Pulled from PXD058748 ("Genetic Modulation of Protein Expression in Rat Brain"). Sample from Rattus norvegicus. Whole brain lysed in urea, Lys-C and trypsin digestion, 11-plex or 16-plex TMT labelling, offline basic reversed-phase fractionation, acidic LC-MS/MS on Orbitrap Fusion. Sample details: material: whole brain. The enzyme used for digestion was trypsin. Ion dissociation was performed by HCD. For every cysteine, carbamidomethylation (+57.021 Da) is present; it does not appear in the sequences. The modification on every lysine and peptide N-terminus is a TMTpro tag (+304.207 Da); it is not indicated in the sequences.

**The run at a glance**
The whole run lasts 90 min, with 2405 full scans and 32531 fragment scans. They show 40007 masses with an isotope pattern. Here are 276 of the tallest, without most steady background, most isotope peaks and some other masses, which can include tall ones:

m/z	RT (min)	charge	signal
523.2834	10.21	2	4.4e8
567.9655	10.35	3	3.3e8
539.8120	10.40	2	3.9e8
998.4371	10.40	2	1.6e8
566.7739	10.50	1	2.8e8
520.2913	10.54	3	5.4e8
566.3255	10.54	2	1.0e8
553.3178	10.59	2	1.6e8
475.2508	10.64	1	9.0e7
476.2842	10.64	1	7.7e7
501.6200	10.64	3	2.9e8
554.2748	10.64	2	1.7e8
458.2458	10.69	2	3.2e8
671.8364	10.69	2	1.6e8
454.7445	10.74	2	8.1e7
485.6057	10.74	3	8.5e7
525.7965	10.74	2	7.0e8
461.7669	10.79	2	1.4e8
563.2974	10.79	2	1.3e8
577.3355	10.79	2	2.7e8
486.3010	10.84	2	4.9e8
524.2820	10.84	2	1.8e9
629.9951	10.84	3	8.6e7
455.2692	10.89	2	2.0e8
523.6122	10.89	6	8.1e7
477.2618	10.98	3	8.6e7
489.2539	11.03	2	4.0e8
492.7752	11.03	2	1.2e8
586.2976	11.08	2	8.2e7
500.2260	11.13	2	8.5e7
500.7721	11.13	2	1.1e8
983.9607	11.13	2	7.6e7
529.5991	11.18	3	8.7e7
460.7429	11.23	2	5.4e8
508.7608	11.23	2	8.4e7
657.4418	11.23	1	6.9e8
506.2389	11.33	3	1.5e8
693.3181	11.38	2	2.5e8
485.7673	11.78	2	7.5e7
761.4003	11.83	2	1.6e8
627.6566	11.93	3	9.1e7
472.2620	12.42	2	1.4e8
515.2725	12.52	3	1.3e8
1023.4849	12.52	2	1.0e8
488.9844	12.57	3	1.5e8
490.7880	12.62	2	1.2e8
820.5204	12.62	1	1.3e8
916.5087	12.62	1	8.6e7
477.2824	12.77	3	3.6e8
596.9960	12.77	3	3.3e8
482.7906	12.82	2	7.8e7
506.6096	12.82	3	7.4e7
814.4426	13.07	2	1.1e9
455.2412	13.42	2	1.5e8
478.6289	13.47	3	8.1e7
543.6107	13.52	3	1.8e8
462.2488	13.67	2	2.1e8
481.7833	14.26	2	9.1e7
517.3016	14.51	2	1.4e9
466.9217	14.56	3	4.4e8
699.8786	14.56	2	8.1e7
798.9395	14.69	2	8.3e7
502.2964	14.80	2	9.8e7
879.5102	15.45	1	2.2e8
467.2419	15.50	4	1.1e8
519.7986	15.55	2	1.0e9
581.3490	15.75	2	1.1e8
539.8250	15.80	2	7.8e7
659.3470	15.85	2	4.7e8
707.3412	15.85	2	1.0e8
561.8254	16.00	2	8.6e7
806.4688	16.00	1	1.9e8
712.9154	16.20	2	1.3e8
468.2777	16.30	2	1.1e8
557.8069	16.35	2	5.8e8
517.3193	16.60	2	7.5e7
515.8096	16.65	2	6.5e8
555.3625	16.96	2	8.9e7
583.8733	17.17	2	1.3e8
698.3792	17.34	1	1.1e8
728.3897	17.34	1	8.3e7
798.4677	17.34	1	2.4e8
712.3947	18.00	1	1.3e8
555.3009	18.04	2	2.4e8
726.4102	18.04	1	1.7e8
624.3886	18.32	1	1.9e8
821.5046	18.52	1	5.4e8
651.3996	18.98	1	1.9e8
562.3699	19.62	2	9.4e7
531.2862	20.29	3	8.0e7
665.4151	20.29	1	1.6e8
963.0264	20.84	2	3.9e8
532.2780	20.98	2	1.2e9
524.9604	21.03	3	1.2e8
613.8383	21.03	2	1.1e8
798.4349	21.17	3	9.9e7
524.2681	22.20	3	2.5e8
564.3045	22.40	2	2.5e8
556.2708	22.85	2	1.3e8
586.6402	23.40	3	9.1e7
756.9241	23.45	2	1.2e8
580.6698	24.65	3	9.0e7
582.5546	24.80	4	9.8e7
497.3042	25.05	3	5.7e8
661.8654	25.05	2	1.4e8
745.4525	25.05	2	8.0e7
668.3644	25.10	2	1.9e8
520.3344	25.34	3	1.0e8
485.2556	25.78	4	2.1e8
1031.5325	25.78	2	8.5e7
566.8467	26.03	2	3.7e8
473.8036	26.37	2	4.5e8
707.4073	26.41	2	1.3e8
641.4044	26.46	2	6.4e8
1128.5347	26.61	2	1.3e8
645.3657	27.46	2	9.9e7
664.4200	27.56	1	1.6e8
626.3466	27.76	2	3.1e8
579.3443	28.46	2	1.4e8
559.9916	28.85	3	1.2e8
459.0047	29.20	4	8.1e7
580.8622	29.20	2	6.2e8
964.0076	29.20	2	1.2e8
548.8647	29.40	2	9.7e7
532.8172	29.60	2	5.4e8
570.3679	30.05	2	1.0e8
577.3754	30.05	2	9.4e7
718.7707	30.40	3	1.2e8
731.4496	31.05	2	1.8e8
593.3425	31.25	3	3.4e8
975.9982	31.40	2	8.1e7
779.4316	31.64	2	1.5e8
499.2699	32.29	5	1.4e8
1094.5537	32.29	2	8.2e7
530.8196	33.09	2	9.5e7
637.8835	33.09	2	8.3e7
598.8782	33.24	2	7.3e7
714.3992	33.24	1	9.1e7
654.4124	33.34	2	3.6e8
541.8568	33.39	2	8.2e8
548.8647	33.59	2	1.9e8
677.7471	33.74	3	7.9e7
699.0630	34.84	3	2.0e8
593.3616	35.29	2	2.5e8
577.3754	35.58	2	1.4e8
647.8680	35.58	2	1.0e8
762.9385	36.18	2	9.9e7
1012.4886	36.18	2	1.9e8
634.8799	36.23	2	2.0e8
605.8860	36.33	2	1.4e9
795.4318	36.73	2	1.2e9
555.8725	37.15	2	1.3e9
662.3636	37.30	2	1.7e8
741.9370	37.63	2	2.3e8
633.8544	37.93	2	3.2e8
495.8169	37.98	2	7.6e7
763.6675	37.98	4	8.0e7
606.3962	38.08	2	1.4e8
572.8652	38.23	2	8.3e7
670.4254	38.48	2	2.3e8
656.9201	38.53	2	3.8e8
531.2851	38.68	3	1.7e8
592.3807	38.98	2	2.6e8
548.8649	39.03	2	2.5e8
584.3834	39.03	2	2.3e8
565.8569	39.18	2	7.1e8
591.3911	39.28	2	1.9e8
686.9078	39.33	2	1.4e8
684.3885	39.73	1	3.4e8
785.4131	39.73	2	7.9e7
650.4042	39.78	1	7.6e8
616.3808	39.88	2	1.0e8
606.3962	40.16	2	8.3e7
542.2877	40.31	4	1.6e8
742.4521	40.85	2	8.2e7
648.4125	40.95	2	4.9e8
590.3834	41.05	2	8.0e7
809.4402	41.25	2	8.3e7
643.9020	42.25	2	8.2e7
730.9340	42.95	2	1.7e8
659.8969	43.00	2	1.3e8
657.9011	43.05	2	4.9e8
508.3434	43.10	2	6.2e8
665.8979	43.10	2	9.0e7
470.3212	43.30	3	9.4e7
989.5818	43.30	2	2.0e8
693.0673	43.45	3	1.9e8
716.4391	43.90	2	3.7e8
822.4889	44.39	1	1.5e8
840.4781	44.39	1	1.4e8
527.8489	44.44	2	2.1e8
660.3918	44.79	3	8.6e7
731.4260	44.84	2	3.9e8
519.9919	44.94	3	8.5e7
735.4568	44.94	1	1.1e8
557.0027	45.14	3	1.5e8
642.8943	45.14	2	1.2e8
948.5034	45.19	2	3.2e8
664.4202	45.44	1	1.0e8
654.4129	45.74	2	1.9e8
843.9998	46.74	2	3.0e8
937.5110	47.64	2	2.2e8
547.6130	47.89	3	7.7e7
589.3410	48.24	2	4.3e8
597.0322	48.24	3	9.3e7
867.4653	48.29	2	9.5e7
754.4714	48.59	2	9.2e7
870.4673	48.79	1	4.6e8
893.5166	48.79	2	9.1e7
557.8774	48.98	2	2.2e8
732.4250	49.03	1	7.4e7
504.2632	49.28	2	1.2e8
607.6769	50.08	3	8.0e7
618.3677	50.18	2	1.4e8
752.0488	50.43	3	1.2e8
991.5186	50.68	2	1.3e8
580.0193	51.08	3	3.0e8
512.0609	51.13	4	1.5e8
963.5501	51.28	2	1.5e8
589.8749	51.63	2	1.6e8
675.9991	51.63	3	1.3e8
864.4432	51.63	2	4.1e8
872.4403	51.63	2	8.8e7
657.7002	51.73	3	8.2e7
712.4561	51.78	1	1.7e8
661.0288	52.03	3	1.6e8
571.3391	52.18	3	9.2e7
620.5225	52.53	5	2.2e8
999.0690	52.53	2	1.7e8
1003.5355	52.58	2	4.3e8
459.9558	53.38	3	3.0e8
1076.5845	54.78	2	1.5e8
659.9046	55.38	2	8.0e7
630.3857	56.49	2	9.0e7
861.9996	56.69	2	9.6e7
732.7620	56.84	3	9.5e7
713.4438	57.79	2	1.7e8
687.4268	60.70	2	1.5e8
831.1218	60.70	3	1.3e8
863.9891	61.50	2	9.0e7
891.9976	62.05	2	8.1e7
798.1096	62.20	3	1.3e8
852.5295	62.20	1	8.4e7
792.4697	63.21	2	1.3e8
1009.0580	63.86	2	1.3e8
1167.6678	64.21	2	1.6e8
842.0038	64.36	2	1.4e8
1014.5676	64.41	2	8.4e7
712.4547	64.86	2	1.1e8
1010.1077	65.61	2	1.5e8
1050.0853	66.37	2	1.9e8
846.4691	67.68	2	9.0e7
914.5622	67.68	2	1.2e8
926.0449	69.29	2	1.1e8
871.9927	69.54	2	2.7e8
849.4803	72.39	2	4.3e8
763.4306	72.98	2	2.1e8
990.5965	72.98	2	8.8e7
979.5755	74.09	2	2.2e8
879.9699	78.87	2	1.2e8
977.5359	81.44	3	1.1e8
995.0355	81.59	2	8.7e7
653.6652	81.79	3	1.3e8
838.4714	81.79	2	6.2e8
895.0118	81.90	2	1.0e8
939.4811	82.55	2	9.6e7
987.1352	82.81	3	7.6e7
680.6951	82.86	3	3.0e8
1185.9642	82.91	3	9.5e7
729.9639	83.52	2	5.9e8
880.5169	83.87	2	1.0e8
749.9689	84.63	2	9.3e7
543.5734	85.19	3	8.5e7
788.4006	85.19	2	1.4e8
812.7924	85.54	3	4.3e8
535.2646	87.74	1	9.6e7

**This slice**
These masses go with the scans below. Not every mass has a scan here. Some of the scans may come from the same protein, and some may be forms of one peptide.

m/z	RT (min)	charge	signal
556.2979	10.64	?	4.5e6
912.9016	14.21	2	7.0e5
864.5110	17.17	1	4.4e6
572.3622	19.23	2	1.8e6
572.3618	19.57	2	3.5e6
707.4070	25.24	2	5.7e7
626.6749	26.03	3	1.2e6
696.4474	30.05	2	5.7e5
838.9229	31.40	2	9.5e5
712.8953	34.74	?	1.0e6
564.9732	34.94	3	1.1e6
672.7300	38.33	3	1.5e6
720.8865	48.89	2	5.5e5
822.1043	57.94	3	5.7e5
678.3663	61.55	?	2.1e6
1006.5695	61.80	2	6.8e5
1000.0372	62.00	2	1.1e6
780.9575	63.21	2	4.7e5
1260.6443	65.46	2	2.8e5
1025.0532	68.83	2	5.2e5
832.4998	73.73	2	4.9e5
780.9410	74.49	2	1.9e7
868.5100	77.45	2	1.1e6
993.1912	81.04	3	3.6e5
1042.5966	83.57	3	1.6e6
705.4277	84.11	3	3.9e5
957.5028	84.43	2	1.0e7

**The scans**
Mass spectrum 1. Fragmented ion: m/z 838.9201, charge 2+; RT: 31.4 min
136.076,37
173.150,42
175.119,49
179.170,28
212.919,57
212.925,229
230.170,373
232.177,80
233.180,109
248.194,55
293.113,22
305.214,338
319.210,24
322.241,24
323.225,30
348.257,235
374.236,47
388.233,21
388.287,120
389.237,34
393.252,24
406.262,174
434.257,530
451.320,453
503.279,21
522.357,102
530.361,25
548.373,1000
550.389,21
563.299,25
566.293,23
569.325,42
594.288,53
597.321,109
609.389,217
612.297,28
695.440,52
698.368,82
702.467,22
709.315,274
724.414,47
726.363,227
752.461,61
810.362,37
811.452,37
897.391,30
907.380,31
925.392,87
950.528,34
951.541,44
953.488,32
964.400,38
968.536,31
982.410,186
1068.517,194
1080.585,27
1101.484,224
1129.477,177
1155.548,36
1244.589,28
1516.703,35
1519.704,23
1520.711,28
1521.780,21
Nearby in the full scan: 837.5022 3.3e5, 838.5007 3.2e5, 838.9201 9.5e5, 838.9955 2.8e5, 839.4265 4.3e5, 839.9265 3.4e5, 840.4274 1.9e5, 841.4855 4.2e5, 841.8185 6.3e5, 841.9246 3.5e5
Peak identities:
- y1, 451.320
- y2, 548.373
- y3, 695.440
- y4, 752.461
- y6, 968.536
- b1, 434.257
- b2, 594.288
- b3, 709.315
- b5, 925.392
- b6, 982.410
- b7, 1129.477
- y2-H2O, 530.361
- y6-H2O, 950.528
- b5-H2O, 907.380
- b6-H2O, 964.400
- a1, 406.262
- a2, 566.293
- a5, 897.391
- a7, 1101.484
- tag ion, 305.214
Proposed peptide: ECDESGFPK - fairly confident
Protein: VPS35 endosomal protein-sorting factor-like (LOC361635, A6I8J3)

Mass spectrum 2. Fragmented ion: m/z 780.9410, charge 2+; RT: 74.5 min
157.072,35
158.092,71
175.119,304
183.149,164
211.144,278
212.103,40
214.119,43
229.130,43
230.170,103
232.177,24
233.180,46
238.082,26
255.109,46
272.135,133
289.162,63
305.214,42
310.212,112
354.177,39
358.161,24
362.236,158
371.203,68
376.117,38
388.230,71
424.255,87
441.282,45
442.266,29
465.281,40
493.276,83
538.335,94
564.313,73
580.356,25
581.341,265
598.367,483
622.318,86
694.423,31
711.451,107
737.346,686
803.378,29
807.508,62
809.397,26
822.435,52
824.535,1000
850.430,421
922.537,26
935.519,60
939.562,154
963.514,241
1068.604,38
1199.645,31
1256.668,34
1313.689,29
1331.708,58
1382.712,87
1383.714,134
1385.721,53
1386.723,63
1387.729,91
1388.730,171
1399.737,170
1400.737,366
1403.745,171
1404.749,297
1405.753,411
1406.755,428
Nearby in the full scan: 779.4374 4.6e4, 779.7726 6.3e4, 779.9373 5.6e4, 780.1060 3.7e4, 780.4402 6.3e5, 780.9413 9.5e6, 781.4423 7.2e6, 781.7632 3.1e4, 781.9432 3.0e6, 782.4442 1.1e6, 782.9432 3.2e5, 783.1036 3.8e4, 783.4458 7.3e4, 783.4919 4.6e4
Peak identities:
- y1, 175.119
- y2, 289.162
- y3, 388.230
- y5, 598.367
- y6, 711.451
- y7, 824.535
- y8, 939.562
- y9, 1068.604
- y10, 1199.645
- b1, 362.236
- b2, 493.276
- b3, 622.318
- b4, 737.346
- b5, 850.430
- b6, 963.514
- y1-NH3, 158.092
- y2-NH3, 272.135
- y3-NH3, 371.203
- y5-NH3, 581.341
- y6-NH3, 694.423
- y7-NH3, 807.508
- y8-NH3, 922.537
- a2, 465.281
- a5, 822.435
- a6, 935.519
- internal IP-CO, 183.149
- internal IP, 211.144
- internal VN, 214.119
- internal PLV, 310.212
- internal EDL, 358.161
- internal MED, 376.117
- internal PLVN, 424.255
- tag ion, 305.214
Proposed peptide: GMEDLIPLVNR - confident
Protein: Dynamin-1 (Dnm1, P21575)

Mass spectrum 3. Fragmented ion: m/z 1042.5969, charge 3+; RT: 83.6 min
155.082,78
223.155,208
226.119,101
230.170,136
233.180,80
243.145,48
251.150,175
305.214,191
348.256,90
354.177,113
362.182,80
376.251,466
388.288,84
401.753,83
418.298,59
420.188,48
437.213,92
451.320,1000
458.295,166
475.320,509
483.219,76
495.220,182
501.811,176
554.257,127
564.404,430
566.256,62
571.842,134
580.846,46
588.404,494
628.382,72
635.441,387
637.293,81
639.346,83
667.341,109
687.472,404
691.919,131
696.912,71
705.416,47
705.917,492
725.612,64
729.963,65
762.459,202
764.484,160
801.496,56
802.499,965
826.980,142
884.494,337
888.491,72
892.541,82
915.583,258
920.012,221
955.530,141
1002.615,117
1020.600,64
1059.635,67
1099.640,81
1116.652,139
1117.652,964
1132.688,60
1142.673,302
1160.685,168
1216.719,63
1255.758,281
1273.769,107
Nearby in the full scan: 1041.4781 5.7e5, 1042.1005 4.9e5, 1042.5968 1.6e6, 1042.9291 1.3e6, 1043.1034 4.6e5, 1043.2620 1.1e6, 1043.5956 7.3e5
Peak identities:
- y1, 451.320
- y2, 564.404
- y3, 635.441
- y4, 764.484
- y5, 892.541
- y7, 1020.600
- y8, 1117.652
- y9, 1216.719
- b1, 376.251
- b2, 475.320
- b3, 588.404
- b4, 687.472
- b5, 802.499
- b6, 915.583
- b7, 1002.615
- b8, 1059.635
- b9, 1160.685
- b10, 1273.769
- b11++, 705.917
- b12++, 762.459
- b13++, 826.980
- b14++, 884.494
- b15++, 920.012
- b16++, 955.530
- y8-H2O, 1099.640
- b9-H2O, 1142.673
- b10-H2O, 1255.758
- b11-H2O++, 696.912
- a1, 348.256
- a9, 1132.688
- internal PG, 155.082
- internal LH-CO, 223.155
- internal PGA, 226.119
- internal LH, 251.150
- internal PGAQ, 354.177
- internal PGAQE, 483.219
- internal HIED, 495.220
- internal PGAQEA, 554.257
- tag ion, 305.214
Proposed peptide: AVLVDLSGTLHIEDAAVPGAQEALK - confident
Protein: Haloacid dehalogenase-like hydrolase domain-containing protein 2 (Hdhd2, Q6AYR6)

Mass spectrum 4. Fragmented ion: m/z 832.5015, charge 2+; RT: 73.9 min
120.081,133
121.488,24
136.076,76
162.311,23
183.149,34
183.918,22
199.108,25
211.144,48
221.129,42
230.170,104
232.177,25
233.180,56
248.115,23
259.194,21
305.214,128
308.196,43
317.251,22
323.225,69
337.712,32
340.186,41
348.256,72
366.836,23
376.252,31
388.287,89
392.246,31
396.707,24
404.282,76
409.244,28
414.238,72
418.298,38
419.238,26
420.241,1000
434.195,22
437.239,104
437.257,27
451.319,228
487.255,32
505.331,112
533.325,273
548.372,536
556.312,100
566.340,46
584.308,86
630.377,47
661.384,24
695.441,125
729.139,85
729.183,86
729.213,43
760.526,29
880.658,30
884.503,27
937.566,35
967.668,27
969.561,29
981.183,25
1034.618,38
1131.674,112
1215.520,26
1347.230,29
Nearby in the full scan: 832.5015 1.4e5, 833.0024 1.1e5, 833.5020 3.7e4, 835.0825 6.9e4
Peak identities:
- y1, 451.319
- y2, 548.372
- y3, 695.441
- y5, 937.566
- y6, 1034.618
- y7, 1131.674
- y7++, 566.340
- b1, 420.241
- b2, 533.325
- b3, 630.377
- b6, 969.561
- a1, 392.246
- a2, 505.331
- internal IP-CO, 183.149
- internal IP, 211.144
- internal IPP, 308.196
- internal PLE, 340.186
- internal PPLE, 437.239
- internal PLEF, 487.255
- internal PPLEF, 584.308
- immonium F, 120.081
- tag ion, 305.214
Proposed peptide: DIPPLEFPK - confident
Protein: Bromodomain PHD finger transcription factor (Bptf, A0A8I5ZVH2)

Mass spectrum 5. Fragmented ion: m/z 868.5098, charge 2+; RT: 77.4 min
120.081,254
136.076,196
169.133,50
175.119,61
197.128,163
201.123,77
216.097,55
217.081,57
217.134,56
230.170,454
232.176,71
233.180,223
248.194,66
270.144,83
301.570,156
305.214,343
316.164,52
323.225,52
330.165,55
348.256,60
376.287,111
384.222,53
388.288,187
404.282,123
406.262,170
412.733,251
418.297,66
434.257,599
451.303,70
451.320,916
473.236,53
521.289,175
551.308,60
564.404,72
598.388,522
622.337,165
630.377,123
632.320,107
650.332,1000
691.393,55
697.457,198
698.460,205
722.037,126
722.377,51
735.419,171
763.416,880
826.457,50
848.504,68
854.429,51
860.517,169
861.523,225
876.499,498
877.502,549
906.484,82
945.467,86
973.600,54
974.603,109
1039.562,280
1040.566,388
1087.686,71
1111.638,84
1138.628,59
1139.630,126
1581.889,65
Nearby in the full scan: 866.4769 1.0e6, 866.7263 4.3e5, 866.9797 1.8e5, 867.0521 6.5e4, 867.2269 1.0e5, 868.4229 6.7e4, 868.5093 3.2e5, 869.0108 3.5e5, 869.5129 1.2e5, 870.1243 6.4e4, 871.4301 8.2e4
Peak identities:
- y1, 451.320
- y2, 598.388
- y3, 697.457
- y4, 860.517
- y5, 973.600
- b1, 434.257
- b2, 521.289
- b3, 650.332
- b4, 763.416
- b5, 876.499
- b6, 1039.562
- b7, 1138.628
- b3-H2O, 632.320
- a1, 406.262
- a3, 622.337
- a4, 735.419
- a5, 848.504
- internal SE, 217.081
- internal SEL, 330.165
- immonium F, 120.081
- immonium Y, 136.076
- tag ion, 305.214
- b5 isotope, 877.502
Proposed peptide: ESELIYVFK - confident
Protein: MICAL-like protein 1 (Micall1, D3ZQL6)

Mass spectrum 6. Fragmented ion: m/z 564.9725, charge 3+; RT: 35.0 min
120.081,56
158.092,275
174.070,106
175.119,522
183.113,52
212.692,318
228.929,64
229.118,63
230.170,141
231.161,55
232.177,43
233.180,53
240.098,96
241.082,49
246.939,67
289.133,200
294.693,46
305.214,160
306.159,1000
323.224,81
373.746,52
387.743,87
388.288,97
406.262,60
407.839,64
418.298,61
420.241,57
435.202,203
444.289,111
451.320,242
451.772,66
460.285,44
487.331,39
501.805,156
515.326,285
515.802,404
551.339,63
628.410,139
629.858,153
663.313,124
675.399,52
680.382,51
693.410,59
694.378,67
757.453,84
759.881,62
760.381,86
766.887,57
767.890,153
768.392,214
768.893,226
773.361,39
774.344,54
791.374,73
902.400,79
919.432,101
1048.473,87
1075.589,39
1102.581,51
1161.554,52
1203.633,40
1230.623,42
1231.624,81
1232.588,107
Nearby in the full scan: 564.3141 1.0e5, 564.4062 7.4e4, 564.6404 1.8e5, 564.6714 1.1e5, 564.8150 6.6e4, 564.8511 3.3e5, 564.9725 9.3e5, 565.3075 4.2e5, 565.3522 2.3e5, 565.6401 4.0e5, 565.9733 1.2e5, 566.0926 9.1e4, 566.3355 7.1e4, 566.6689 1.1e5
Peak identities:
- y1, 175.119
- y2, 306.159
- y3, 435.202
- y5, 663.313
- y6, 791.374
- y7, 919.432
- y8, 1048.473
- y9, 1161.554
- y10, 1232.588
- b1++, 231.161
- b3++, 323.224
- b4++, 387.743
- b5++, 451.772
- b6++, 515.802
- b8++, 629.858
- b9++, 694.378
- y1-NH3, 158.092
- y2-NH3, 289.133
- y6-H2O, 773.361
- y6-NH3, 774.344
- y7-NH3, 902.400
- b2-NH3, 515.326
- b3-NH3, 628.410
- b4-NH3, 757.453
- internal VE, 229.118
- tag ion, 305.214
Proposed peptide: RALEQQVEEMR - confident
Protein: Myosin-10 (Myh10, Q9JLT0)

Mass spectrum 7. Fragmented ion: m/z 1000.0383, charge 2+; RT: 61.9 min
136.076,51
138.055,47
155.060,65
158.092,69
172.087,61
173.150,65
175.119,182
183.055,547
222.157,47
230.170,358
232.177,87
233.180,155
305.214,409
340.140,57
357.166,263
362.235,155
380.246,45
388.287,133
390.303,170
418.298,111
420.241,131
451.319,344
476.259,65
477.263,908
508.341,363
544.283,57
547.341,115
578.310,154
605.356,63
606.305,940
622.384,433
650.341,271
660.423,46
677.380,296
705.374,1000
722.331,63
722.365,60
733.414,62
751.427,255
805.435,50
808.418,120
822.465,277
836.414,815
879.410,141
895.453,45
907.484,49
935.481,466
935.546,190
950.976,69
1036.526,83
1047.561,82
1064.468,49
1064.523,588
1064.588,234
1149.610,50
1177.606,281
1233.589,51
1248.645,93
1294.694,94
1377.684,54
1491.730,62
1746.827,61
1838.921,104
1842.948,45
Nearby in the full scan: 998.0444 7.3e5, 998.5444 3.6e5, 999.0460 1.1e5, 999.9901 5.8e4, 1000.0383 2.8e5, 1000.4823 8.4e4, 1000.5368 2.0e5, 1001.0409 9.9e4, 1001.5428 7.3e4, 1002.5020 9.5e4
Peak identities:
- y1, 451.319
- y2, 508.341
- y3, 622.384
- y4, 751.427
- y5, 822.465
- y6, 935.546
- y7, 1064.588
- y9, 1294.694
- b1, 362.235
- b2, 477.263
- b3, 606.305
- b4, 705.374
- b5, 836.414
- b6, 935.481
- b7, 1064.523
- b8, 1177.606
- b9, 1248.645
- b10, 1377.684
- b11, 1491.730
- y3-NH3, 605.356
- y4-H2O, 733.414
- y5-NH3, 805.435
- y7-NH3, 1047.561
- a3, 578.310
- a4, 677.380
- a5, 808.418
- a6, 907.484
- a7, 1036.526
- a8, 1149.610
- tag ion, 305.214
Proposed peptide: GDEVMVELAENGK - confident
Protein: Myosin-10 (Myh10, Q9JLT0)

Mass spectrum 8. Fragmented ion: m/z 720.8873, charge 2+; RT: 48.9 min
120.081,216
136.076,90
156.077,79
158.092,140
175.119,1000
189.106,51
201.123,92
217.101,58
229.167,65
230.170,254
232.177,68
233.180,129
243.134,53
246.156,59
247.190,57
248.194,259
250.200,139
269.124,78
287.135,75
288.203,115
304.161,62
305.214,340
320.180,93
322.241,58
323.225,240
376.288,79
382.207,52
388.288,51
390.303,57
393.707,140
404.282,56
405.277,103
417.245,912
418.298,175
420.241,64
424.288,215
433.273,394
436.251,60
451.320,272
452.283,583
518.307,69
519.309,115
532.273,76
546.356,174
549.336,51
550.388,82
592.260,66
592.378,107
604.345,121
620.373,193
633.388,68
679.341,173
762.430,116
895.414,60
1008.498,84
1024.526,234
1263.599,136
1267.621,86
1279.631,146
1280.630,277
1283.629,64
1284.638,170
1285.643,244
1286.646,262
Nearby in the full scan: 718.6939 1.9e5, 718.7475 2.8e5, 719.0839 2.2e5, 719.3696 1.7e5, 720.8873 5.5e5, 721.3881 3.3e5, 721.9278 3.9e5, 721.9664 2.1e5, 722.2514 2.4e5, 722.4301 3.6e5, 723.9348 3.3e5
Peak identities:
- y1, 175.119
- y2, 304.161
- y3, 417.245
- y4, 532.273
- y5, 679.341
- y7, 895.414
- y8, 1008.498
- b1, 433.273
- b2, 546.356
- b3, 633.388
- b4, 762.430
- b6, 1024.526
- y1-NH3, 158.092
- y2-NH3, 287.135
- a1, 405.277
- immonium F, 120.081
- tag ion, 305.214
Proposed peptide: QLSEFDIER - confident
Protein: CTTNBP2 N-terminal like (Cttnbp2nl, A0ABK0LXY2)

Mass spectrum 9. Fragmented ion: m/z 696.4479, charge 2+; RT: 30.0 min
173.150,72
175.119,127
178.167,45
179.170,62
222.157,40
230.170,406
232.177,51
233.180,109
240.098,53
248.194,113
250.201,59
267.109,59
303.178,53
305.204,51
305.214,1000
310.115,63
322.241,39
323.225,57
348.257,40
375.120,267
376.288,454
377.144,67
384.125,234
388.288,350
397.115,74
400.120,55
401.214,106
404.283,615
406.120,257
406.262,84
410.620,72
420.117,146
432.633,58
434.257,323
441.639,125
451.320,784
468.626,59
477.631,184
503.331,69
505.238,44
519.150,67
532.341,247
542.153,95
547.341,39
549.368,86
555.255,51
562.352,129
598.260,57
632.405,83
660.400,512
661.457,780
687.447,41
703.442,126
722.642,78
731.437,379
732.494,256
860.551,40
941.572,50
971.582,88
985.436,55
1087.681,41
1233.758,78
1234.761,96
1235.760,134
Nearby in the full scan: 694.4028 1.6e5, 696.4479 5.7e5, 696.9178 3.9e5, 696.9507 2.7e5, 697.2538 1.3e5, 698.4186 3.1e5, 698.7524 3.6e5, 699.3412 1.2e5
Peak identities:
- y1, 451.320
- y3, 661.457
- y4, 732.494
- y5, 860.551
- b1, 404.283
- b2, 532.341
- b3, 660.400
- b4, 731.437
- b6, 941.572
- y6-NH3, 971.582
- a1, 376.288
- a3, 632.405
- a4, 703.442
- prec-H2O++, 687.447
- tag ion, 305.214
Proposed peptide: VQQAPIK - fairly confident
Protein: Guanidinoacetate N-methyltransferase (Gamt, P10868)

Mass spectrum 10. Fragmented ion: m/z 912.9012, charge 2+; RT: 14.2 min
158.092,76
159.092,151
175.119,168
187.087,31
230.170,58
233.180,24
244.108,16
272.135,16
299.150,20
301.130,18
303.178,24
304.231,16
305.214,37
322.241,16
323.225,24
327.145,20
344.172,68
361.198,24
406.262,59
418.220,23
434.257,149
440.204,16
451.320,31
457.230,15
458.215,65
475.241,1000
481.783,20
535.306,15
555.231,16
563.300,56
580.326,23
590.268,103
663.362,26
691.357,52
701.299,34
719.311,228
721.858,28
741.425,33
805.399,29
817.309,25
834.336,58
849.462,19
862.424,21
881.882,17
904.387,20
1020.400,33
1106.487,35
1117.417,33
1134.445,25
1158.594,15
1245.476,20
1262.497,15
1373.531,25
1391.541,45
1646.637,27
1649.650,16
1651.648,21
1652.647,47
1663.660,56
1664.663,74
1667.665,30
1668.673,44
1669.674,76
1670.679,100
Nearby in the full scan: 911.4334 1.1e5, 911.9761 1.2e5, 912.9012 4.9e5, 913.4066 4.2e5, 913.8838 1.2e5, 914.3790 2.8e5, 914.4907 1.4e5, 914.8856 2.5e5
Peak identities:
- y1, 175.119
- y2, 361.198
- y3, 418.220
- y4, 475.241
- y5, 590.268
- y6, 719.311
- y7, 834.336
- y9, 1020.400
- y10, 1134.445
- y11, 1262.497
- y12, 1391.541
- b1, 434.257
- b2, 563.300
- b3, 691.357
- b4, 805.399
- b5, 862.424
- b7, 1106.487
- y1-NH3, 158.092
- y2-NH3, 344.172
- y4-H2O, 457.230
- y4-NH3, 458.215
- y6-H2O, 701.299
- y7-NH3, 817.309
- y10-NH3, 1117.417
- y11-NH3, 1245.476
- y12-H2O, 1373.531
- a1, 406.262
- a2, 535.306
- a3, 663.362
- prec-NH3++, 904.387
- internal GW, 244.108
- internal GGW, 301.130
- immonium W, 159.092
- tag ion, 305.214
Proposed peptide: EEQNGEDEDGGWR - confident
Protein: GRB10 interacting GYF protein 2 (Gigyf2, A0A096MKC0)

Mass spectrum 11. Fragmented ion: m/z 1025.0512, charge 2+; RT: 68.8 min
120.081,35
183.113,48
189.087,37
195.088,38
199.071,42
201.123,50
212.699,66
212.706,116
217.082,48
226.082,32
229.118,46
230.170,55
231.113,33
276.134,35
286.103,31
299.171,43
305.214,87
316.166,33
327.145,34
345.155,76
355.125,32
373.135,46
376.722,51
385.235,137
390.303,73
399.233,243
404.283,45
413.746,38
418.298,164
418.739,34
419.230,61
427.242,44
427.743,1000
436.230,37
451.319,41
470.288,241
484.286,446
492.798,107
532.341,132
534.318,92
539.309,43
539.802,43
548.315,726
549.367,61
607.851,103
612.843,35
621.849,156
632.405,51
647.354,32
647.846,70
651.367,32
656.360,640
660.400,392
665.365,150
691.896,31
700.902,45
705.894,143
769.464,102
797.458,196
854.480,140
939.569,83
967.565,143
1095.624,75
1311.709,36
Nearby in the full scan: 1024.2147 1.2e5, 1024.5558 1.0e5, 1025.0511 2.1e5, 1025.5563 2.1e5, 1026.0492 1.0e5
Peak identities:
- b1, 418.298
- b2, 532.341
- b3, 660.400
- b4, 797.458
- b5, 854.480
- b6, 967.565
- b7, 1095.624
- b8++, 621.849
- b9++, 665.365
- y2-H2O, 229.118
- b8-H2O++, 612.843
- b9-H2O, 1311.709
- b9-H2O++, 656.360
- b10-H2O++, 705.894
- a1, 390.303
- a3, 632.405
- a4, 769.464
- a6, 939.569
- internal GIQ, 299.171
- internal QHGI, 436.230
- immonium F, 120.081
- tag ion, 305.214
Proposed peptide: LNQHGIQFSVISSSEV - confident
Protein: Saccharopine dehydrogenase-like oxidoreductase (Sccpdh, Q6AY30)

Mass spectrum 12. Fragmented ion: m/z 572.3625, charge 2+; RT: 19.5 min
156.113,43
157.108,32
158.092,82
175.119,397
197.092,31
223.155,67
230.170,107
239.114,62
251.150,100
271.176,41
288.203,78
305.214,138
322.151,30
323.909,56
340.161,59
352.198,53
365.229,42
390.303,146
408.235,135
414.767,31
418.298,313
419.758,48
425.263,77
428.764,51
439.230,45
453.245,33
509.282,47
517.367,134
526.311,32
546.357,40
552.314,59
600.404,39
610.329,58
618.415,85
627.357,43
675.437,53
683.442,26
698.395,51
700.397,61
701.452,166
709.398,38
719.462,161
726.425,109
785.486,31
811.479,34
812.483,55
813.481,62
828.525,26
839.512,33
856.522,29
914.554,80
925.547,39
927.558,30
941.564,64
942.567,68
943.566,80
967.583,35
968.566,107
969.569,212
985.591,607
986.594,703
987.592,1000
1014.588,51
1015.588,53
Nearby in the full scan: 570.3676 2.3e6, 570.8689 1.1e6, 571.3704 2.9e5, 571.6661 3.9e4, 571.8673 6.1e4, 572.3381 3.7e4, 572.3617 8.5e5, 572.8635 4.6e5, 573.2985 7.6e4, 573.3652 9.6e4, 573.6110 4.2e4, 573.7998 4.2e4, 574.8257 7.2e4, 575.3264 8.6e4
Peak identities:
- y1, 175.119
- y2, 288.203
- y3, 425.263
- y4, 526.311
- y5, 627.357
- y6, 726.425
- b1, 418.298
- b2, 517.367
- b3, 618.415
- b4, 719.462
- b5, 856.522
- b5++, 428.764
- y1-H2O, 157.108
- y1-NH3, 158.092
- y2-NH3, 271.176
- y3-NH3, 408.235
- y4-NH3, 509.282
- y5-NH3, 610.329
- y6-NH3, 709.398
- b3-H2O, 600.404
- b4-H2O, 701.452
- b5-H2O++, 419.758
- a1, 390.303
- a5, 828.525
- internal TTH-H2O, 322.151
- internal TTH, 340.161
- internal THI, 352.198
- internal VTTH, 439.230
- internal TTHI, 453.245
- tag ion, 305.214
Proposed peptide: IVTTHIR - fairly confident
Protein: Dynamin-1 (Dnm1, P21575)

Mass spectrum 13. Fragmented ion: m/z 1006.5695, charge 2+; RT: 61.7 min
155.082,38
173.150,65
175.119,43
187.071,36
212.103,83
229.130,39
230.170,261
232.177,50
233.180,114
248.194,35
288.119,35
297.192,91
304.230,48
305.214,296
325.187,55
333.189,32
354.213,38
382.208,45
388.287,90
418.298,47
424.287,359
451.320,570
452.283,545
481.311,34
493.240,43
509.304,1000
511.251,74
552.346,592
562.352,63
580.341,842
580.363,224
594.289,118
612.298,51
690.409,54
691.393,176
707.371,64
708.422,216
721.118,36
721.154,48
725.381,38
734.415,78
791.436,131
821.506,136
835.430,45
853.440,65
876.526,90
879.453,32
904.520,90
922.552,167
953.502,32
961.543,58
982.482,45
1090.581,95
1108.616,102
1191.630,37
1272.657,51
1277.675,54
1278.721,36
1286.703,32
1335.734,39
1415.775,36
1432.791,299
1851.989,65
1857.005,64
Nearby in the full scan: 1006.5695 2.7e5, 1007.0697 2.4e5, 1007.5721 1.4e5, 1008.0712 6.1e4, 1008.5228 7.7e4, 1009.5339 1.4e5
Peak identities:
- y1, 451.320
- y2, 580.363
- y3, 708.422
- y4, 821.506
- y5, 922.552
- y7, 1108.616
- y9, 1278.721
- y10, 1335.734
- b1, 452.283
- b2, 509.304
- b3, 580.341
- b5, 734.415
- b6, 791.436
- b7, 904.520
- b8, 961.543
- b9, 1090.581
- b10, 1191.630
- y2-H2O, 562.352
- y3-H2O, 690.409
- y3-NH3, 691.393
- b11-H2O, 1286.703
- a1, 424.287
- a2, 481.311
- a3, 552.346
- a7, 876.526
- internal PG, 155.082
- internal GE, 187.071
- internal PGG, 212.103
- internal GET, 288.119
- internal PGGL, 325.187
- internal PGGLG, 382.208
- internal PGGLGE, 511.251
- tag ion, 305.214
Proposed peptide: FGAPGGLGETLQEK - confident
Protein: Choline O-acetyltransferase (Chat, P32738)

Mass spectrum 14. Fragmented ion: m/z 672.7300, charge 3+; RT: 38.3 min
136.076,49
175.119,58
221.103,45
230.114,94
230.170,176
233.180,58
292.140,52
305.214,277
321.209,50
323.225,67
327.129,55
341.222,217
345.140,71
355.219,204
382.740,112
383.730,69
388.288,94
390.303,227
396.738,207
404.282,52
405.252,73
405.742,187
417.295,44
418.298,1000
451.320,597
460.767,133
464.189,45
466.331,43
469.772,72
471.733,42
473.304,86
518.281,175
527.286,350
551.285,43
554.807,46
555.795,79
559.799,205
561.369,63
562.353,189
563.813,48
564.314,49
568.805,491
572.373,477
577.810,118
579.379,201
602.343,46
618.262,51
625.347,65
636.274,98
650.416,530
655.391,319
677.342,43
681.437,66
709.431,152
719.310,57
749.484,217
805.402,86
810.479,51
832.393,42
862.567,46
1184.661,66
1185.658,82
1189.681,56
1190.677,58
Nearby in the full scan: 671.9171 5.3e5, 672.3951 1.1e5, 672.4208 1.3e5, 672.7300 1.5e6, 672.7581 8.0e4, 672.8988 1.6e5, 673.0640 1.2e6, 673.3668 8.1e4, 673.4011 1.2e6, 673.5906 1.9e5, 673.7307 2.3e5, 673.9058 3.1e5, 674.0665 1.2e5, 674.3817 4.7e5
Peak identities:
- y1, 451.320
- y2, 579.379
- y3, 650.416
- y4, 749.484
- y5, 862.567
- b1, 418.298
- b3, 572.373
- b4, 709.431
- b4++, 355.219
- b5, 810.479
- b5++, 405.742
- b6++, 469.772
- b7++, 527.286
- b8++, 577.810
- y2-H2O, 561.369
- y2-NH3, 562.353
- y6-H2O++, 473.304
- y8-NH3, 1189.681
- b5-H2O++, 396.738
- b6-H2O++, 460.767
- b7-H2O++, 518.281
- b8-H2O++, 568.805
- b9-H2O++, 625.347
- a1, 390.303
- a4, 681.437
- internal TQ, 230.114
- internal PGH, 292.140
- internal TQD-H2O, 327.129
- internal TQD, 345.140
- internal PGHTQD, 636.274
- tag ion, 305.214
- y8-NH3 isotope, 1190.677
Proposed peptide: LPGHTQDTLVAQK - confident
Protein: Choline O-acetyltransferase (Chat, P32738)

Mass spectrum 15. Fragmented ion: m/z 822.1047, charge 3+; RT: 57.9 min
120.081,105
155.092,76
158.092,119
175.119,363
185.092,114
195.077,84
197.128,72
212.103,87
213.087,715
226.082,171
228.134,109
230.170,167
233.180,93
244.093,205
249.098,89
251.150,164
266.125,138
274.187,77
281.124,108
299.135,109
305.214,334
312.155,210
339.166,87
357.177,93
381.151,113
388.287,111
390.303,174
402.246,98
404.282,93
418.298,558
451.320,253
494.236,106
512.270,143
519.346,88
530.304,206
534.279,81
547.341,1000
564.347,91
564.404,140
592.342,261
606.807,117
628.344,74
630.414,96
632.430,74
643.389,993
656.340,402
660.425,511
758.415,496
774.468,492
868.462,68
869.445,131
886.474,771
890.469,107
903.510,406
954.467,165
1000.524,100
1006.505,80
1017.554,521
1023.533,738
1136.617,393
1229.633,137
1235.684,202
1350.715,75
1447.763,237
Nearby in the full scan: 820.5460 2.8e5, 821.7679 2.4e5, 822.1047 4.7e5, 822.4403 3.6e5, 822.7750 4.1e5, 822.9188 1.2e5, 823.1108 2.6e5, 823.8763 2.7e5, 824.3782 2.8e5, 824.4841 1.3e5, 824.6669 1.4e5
Peak identities:
- y1, 175.119
- y2, 274.187
- y3, 402.246
- y4, 530.304
- y5, 643.389
- y6, 758.415
- y7, 886.474
- y8, 1023.533
- y8++, 512.270
- y9, 1136.617
- y10, 1235.684
- y11, 1350.715
- y12, 1447.763
- b1, 418.298
- b2, 547.341
- b3, 660.425
- b4, 774.468
- b5, 903.510
- b6, 1017.554
- b8, 1229.633
- y1-NH3, 158.092
- y7-H2O, 868.462
- y7-NH3, 869.445
- y8-NH3, 1006.505
- b6-NH3, 1000.524
- a1, 390.303
- a2, 519.346
- a3, 632.430
- internal PD-CO, 185.092
- internal NP, 212.103
- internal PD, 213.087
- internal NE-H2O, 226.082
- internal LN, 228.134
- internal NE, 244.093
- internal LH, 251.150
- internal HQ, 266.125
- internal PDV, 312.155
- internal ELN-H2O, 339.166
- internal ELN, 357.177
- internal HQD, 381.151
- internal LHQD, 494.236
- tag ion, 305.214
Proposed peptide: LELNENPDVLHQDIQQVR - confident
Protein: Clavesin-1 (Clvs1, A6JFQ6)

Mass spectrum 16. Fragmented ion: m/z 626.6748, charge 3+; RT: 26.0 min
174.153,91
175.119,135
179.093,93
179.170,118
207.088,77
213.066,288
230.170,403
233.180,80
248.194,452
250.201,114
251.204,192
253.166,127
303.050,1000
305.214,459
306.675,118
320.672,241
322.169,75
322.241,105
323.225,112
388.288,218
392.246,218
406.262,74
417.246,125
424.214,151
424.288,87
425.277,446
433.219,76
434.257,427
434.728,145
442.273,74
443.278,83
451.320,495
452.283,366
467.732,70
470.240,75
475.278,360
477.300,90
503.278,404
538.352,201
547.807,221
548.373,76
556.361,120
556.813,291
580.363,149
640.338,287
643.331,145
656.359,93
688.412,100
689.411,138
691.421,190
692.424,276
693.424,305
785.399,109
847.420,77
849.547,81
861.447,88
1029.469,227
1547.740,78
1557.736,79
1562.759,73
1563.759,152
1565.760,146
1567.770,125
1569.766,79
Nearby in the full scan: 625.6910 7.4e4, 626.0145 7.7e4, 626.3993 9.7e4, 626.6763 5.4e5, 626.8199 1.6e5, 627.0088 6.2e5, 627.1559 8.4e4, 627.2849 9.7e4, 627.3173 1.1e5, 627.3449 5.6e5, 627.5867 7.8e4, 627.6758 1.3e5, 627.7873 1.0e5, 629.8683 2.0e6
Peak identities:
- y1, 451.320
- y2, 580.363
- y4, 849.547
- y4++, 425.277
- b1, 392.246
- b3, 656.359
- b4, 785.399
- b6, 1029.469
- tag ion, 305.214
Proposed peptide: SYTEEDLREK - fairly confident
Protein: RNA-binding protein 45 (Rbm45, Q8CFD1)

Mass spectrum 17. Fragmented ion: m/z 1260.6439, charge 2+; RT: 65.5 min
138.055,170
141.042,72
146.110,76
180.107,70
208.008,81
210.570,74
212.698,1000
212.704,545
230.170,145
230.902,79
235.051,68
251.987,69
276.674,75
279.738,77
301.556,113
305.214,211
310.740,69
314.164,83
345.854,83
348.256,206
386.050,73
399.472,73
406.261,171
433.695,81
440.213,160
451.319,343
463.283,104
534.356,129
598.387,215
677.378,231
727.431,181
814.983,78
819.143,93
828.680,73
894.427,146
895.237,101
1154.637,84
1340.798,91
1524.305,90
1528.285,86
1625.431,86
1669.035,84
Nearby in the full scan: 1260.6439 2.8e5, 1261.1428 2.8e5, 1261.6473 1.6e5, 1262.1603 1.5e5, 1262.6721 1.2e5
Peak identities:
- y1, 451.319
- y2, 598.387
- y3, 727.431
- b1, 406.261
- b2, 463.283
- b4, 677.378
- b6, 894.427
- a3, 534.356
- tag ion, 305.214
Proposed peptide: TGVDCGLSLDEENVEFK - fairly confident
Protein: Translation initiation factor IF-2, mitochondrial (Mtif2, A0ABZ3NN93)

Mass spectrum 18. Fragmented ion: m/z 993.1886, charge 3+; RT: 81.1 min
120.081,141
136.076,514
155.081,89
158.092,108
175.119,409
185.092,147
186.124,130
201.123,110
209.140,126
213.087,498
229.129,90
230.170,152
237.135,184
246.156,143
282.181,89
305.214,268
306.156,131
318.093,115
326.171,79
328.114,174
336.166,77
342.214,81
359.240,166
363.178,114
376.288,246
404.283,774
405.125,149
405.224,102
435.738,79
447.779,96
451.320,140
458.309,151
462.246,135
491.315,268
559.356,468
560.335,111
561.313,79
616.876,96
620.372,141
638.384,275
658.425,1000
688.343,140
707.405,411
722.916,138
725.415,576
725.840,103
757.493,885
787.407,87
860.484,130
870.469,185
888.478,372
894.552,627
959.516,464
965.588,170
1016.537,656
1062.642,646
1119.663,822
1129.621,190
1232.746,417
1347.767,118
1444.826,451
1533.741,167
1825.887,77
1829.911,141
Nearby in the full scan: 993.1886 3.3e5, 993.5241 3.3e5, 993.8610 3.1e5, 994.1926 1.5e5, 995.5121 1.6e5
Peak identities:
- y1, 175.119
- y2, 246.156
- y3, 359.240
- y4, 458.309
- y5, 559.356
- y6, 658.425
- y7, 757.493
- y8, 894.552
- y8++, 447.779
- y9, 965.588
- y10, 1062.642
- y11, 1119.663
- y11++, 560.335
- y12, 1232.746
- y12++, 616.876
- y13, 1347.767
- y14, 1444.826
- y14++, 722.916
- b1, 404.283
- b2, 491.315
- b3, 638.384
- b4, 725.415
- b5, 888.478
- b6, 959.516
- b7, 1016.537
- b8, 1129.621
- b12, 1533.741
- y1-NH3, 158.092
- y2-NH3, 229.129
- y3-NH3, 342.214
- b3-H2O, 620.372
- b4-H2O, 707.405
- b5-H2O, 870.469
- a1, 376.288
- a5, 860.484
- internal GP, 155.081
- internal DP-CO, 185.092
- internal LS, 201.123
- internal HV-CO, 209.140
- internal DP, 213.087
- internal HV, 237.135
- internal PAH, 306.156
- internal SDD, 318.093
- internal PDL, 326.171
- internal DDP, 328.114
- internal GPAH, 363.178
- internal SSDD, 405.125
- internal PAHV, 405.224
- immonium F, 120.081
- immonium Y, 136.076
- tag ion, 305.214
Proposed peptide: VSFSYAGLSSDDPDLGPAHVVTVIAR - confident
Protein: Transmembrane protein 43 (Tmem43, Q5XIP9)

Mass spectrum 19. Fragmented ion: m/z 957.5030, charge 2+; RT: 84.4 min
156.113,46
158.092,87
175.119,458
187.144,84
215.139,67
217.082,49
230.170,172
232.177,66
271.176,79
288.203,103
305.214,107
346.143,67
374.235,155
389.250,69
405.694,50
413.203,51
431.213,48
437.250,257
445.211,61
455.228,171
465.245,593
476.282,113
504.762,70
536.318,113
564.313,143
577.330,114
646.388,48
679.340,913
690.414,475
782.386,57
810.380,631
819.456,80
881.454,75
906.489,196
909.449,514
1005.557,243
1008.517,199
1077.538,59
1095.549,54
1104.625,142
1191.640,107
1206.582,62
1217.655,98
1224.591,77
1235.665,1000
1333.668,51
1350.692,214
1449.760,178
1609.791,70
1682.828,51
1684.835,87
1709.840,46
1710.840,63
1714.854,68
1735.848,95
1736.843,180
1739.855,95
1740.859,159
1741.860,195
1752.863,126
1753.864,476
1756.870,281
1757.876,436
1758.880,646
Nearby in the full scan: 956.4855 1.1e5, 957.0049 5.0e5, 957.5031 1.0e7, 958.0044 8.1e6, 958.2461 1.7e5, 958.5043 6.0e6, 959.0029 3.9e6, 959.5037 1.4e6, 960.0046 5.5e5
Peak identities:
- y1, 175.119
- y2, 288.203
- y3, 389.250
- y4, 476.282
- y5, 577.330
- y6, 690.414
- y7, 819.456
- y8, 906.489
- y9, 1005.557
- y10, 1104.625
- y11, 1235.665
- y12, 1350.692
- y13, 1449.760
- b1, 465.245
- b2, 564.313
- b3, 679.340
- b4, 810.380
- b5, 909.449
- b6, 1008.517
- b7, 1095.549
- b8, 1224.591
- y1-NH3, 158.092
- y2-NH3, 271.176
- y11-H2O, 1217.655
- y12-NH3, 1333.668
- b7-H2O, 1077.538
- b8-H2O, 1206.582
- a1, 437.250
- a2, 536.318
- a4, 782.386
- a5, 881.454
- internal LT-CO, 187.144
- internal LT, 215.139
- internal SE, 217.082
- internal VDM, 346.143
- internal SELT, 431.213
- internal VDMV, 445.211
- tag ion, 305.214
Proposed peptide: CVDMVVSELTSTIR - confident
Protein: Dynamin-1 (Dnm1, P21575)

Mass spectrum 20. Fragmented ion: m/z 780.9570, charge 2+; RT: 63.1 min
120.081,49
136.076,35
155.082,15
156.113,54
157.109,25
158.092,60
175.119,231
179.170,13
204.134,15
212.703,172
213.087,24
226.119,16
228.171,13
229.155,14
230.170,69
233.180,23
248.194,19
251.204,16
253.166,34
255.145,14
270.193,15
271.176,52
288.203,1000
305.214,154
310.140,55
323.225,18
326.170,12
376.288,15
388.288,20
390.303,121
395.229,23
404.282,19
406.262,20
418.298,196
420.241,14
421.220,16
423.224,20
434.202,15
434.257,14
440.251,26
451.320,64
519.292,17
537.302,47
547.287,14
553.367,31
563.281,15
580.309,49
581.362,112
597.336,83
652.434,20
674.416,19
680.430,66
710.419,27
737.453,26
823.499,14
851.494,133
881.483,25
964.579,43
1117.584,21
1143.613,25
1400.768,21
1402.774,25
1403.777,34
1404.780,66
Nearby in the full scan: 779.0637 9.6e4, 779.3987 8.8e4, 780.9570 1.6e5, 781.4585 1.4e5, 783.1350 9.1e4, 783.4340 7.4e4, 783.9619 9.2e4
Peak identities:
- y1, 175.119
- y2, 288.203
- y5, 597.336
- y6, 710.419
- y8, 881.483
- y10, 1143.613
- b1, 418.298
- b2, 581.362
- b3, 680.430
- b4, 737.453
- b5, 851.494
- b6, 964.579
- y1-H2O, 157.109
- y1-NH3, 158.092
- y2-H2O, 270.193
- y2-NH3, 271.176
- y5-NH3, 580.309
- a1, 390.303
- a2, 553.367
- a3, 652.434
- a5, 823.499
- internal PD, 213.087
- internal PPD, 310.140
- internal PDI, 326.170
- internal LPPD, 423.224
- internal YVGN, 434.202
- immonium Y, 136.076
- tag ion, 305.214
Proposed peptide: IYVGNLPPDIR - confident
Protein: Serine/arginine-rich splicing factor 1 (Srsf1, A0A8I6GMR8)

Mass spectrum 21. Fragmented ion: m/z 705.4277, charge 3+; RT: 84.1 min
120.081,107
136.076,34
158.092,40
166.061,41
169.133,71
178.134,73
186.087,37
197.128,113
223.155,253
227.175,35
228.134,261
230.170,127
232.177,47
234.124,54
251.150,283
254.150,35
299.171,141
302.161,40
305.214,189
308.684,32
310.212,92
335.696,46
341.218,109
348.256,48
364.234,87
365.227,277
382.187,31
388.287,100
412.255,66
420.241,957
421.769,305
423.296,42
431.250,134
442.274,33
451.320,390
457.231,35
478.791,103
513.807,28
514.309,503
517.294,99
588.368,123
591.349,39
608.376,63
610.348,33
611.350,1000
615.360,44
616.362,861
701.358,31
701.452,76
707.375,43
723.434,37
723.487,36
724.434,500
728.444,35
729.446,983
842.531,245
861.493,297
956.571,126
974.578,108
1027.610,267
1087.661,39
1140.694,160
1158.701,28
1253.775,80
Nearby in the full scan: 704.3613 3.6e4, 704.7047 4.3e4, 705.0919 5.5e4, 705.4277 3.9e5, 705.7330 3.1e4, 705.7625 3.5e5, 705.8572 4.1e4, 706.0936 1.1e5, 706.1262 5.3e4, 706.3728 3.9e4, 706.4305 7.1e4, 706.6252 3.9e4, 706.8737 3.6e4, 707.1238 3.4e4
Peak identities:
- y1, 451.320
- y2, 611.350
- y3, 724.434
- y4, 861.493
- y4++, 431.250
- y5, 974.578
- y6, 1087.661
- y7, 1158.701
- b1, 420.241
- b2, 517.294
- b3, 616.362
- b4, 729.446
- b5, 842.531
- b6, 956.571
- b7, 1027.610
- b8, 1140.694
- b9, 1253.775
- a3, 588.368
- a4, 701.452
- internal NA-CO, 158.092
- internal PV-CO, 169.133
- internal NA, 186.087
- internal PV, 197.128
- internal LH-CO, 223.155
- internal IL, 227.175
- internal LN, 228.134
- internal LH, 251.150
- internal LNA, 299.171
- internal PVI, 310.212
- internal ILN, 341.218
- internal LLH, 364.234
- internal ILNA, 412.255
- internal PVIL, 423.296
- internal PVILNA, 608.376
- tag ion, 305.214
Proposed peptide: DPVILNALLHICK - confident
Protein: VPS35 endosomal protein-sorting factor-like (LOC361635, A6I8J3)

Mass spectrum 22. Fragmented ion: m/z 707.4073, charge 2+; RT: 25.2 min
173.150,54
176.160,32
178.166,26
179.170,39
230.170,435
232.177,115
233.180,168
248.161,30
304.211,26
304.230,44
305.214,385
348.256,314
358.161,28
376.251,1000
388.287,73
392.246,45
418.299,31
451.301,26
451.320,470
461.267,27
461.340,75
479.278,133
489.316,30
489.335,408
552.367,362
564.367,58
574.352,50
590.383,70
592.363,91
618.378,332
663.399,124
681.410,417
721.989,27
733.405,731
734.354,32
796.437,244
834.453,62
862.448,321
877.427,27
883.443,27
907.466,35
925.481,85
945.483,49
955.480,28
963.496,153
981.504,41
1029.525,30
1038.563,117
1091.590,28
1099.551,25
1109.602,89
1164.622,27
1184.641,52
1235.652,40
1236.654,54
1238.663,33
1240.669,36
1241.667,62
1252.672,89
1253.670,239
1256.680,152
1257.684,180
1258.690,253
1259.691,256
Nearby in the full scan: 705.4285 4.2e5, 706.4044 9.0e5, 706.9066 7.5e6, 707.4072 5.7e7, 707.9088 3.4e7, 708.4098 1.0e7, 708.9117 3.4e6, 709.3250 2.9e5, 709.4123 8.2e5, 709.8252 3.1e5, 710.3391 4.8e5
Peak identities:
- y1, 451.320
- y2, 552.367
- y3, 681.410
- y4, 796.437
- y5, 925.481
- y6, 1038.563
- b1, 376.251
- b2, 489.335
- b3, 618.378
- b4, 733.405
- b5, 862.448
- b6, 963.496
- y3-H2O, 663.399
- y5-H2O, 907.466
- b6-H2O, 945.483
- a1, 348.256
- a2, 461.340
- a3, 590.383
- a5, 834.453
- internal LED, 358.161
- tag ion, 305.214
Proposed peptide: ALEDETK - confident
Protein: Myosin-10 (Myh10, Q9JLT0)

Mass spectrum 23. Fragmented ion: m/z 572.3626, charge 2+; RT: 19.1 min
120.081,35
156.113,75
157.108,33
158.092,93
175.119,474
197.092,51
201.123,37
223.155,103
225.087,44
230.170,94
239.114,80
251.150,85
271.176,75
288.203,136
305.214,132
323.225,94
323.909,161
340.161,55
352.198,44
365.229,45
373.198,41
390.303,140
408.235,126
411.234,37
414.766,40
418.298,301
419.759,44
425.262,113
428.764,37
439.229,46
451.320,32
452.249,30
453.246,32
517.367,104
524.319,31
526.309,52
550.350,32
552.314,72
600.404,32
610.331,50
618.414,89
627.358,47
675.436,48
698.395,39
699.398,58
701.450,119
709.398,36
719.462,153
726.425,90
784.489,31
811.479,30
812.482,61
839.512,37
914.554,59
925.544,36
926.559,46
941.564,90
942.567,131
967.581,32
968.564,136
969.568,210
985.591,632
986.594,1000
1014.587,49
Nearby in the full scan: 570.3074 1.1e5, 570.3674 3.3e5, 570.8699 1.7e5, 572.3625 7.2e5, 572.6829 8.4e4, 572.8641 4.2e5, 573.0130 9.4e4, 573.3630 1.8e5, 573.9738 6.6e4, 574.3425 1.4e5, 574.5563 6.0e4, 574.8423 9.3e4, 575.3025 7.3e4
The same precursor as scan 12 and at about the same time. Recurring here: that scan's b4, b5++, y1, y2, y3, y4, y5 and y6.
Peak identities:
- y1, 175.119
- y2, 288.203
- y3, 425.262
- y4, 526.309
- y5, 627.358
- y6, 726.425
- b1, 418.298
- b2, 517.367
- b3, 618.414
- b4, 719.462
- b5++, 428.764
- y1-H2O, 157.108
- y1-NH3, 158.092
- y2-NH3, 271.176
- y3-NH3, 408.235
- y5-NH3, 610.331
- y6-NH3, 709.398
- b3-H2O, 600.404
- b4-H2O, 701.450
- b5-H2O++, 419.759
- a1, 390.303
- internal TTH, 340.161
- internal THI, 352.198
- internal VTTH, 439.229
- internal TTHI, 453.246
- tag ion, 305.214
Proposed peptide: IVTTHIR - fairly confident
Protein: Dynamin-1 (Dnm1, P21575)

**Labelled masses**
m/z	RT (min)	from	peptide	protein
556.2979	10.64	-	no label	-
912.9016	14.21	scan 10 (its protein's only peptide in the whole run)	EEQNGEDEDGGWR	Gigyf2 (rests on one peptide)
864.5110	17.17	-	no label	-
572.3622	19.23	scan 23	IVTTHIR	Dnm1
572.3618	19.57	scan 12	IVTTHIR	Dnm1
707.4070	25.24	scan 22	ALEDETK	Myh10
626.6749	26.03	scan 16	SYTEEDLREK	Rbm45
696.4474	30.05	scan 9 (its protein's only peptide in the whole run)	VQQAPIK	Gamt (rests on one peptide)
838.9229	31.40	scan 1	ECDESGFPK	VPS35 endosomal protein-sorting factor-like (A6I8J3)
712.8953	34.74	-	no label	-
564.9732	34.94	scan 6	RALEQQVEEMR	Myh10
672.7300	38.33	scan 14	LPGHTQDTLVAQK	Chat
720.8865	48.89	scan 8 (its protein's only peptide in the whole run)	QLSEFDIER	Cttnbp2nl (rests on one peptide)
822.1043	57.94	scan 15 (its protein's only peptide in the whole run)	LELNENPDVLHQDIQQVR	Clvs1 (rests on one peptide)
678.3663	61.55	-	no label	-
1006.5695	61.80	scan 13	FGAPGGLGETLQEK	Chat
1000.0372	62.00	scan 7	GDEVMVELAENGK	Myh10
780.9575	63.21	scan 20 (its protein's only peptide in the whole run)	IYVGNLPPDIR	Srsf1 (rests on one peptide)
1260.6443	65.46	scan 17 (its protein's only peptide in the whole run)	TGVDCGLSLDEENVEFK	Mtif2 (rests on one peptide)
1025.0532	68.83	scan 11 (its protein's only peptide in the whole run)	LNQHGIQFSVISSSEV	Sccpdh (rests on one peptide)
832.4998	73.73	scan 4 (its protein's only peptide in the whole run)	DIPPLEFPK	Bptf (rests on one peptide)
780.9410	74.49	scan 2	GMEDLIPLVNR	Dnm1
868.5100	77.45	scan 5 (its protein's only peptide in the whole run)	ESELIYVFK	Micall1 (rests on one peptide)
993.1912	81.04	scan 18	VSFSYAGLSSDDPDLGPAHVVTVIAR	Tmem43
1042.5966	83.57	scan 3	AVLVDLSGTLHIEDAAVPGAQEALK	Hdhd2
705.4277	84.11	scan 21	DPVILNALLHICK	VPS35 endosomal protein-sorting factor-like (A6I8J3)
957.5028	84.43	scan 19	CVDMVVSELTSTIR	Dnm1

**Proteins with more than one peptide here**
- Scans 1 and 21: 2 peptides of VPS35 endosomal protein-sorting factor-like (LOC361635, A6I8J3). These scans cover residues 202-210 and 352-364 of its 712 residues.
- Scans 2, 12, 19 and 23: 3 peptides of Dynamin-1 (Dnm1, P21575). These scans cover residues 5-15, 427-440 and 459-465 of its 864 residues.
- Scans 6, 7 and 22: 3 peptides of Myosin-10 (Myh10, Q9JLT0). These scans cover residues 55-67, 1182-1188 and 1535-1545 of its 1976 residues.
- Scans 13 and 14: 2 peptides of Choline O-acetyltransferase (Chat, P32738). These scans cover residues 61-74 and 174-186 of its 640 residues.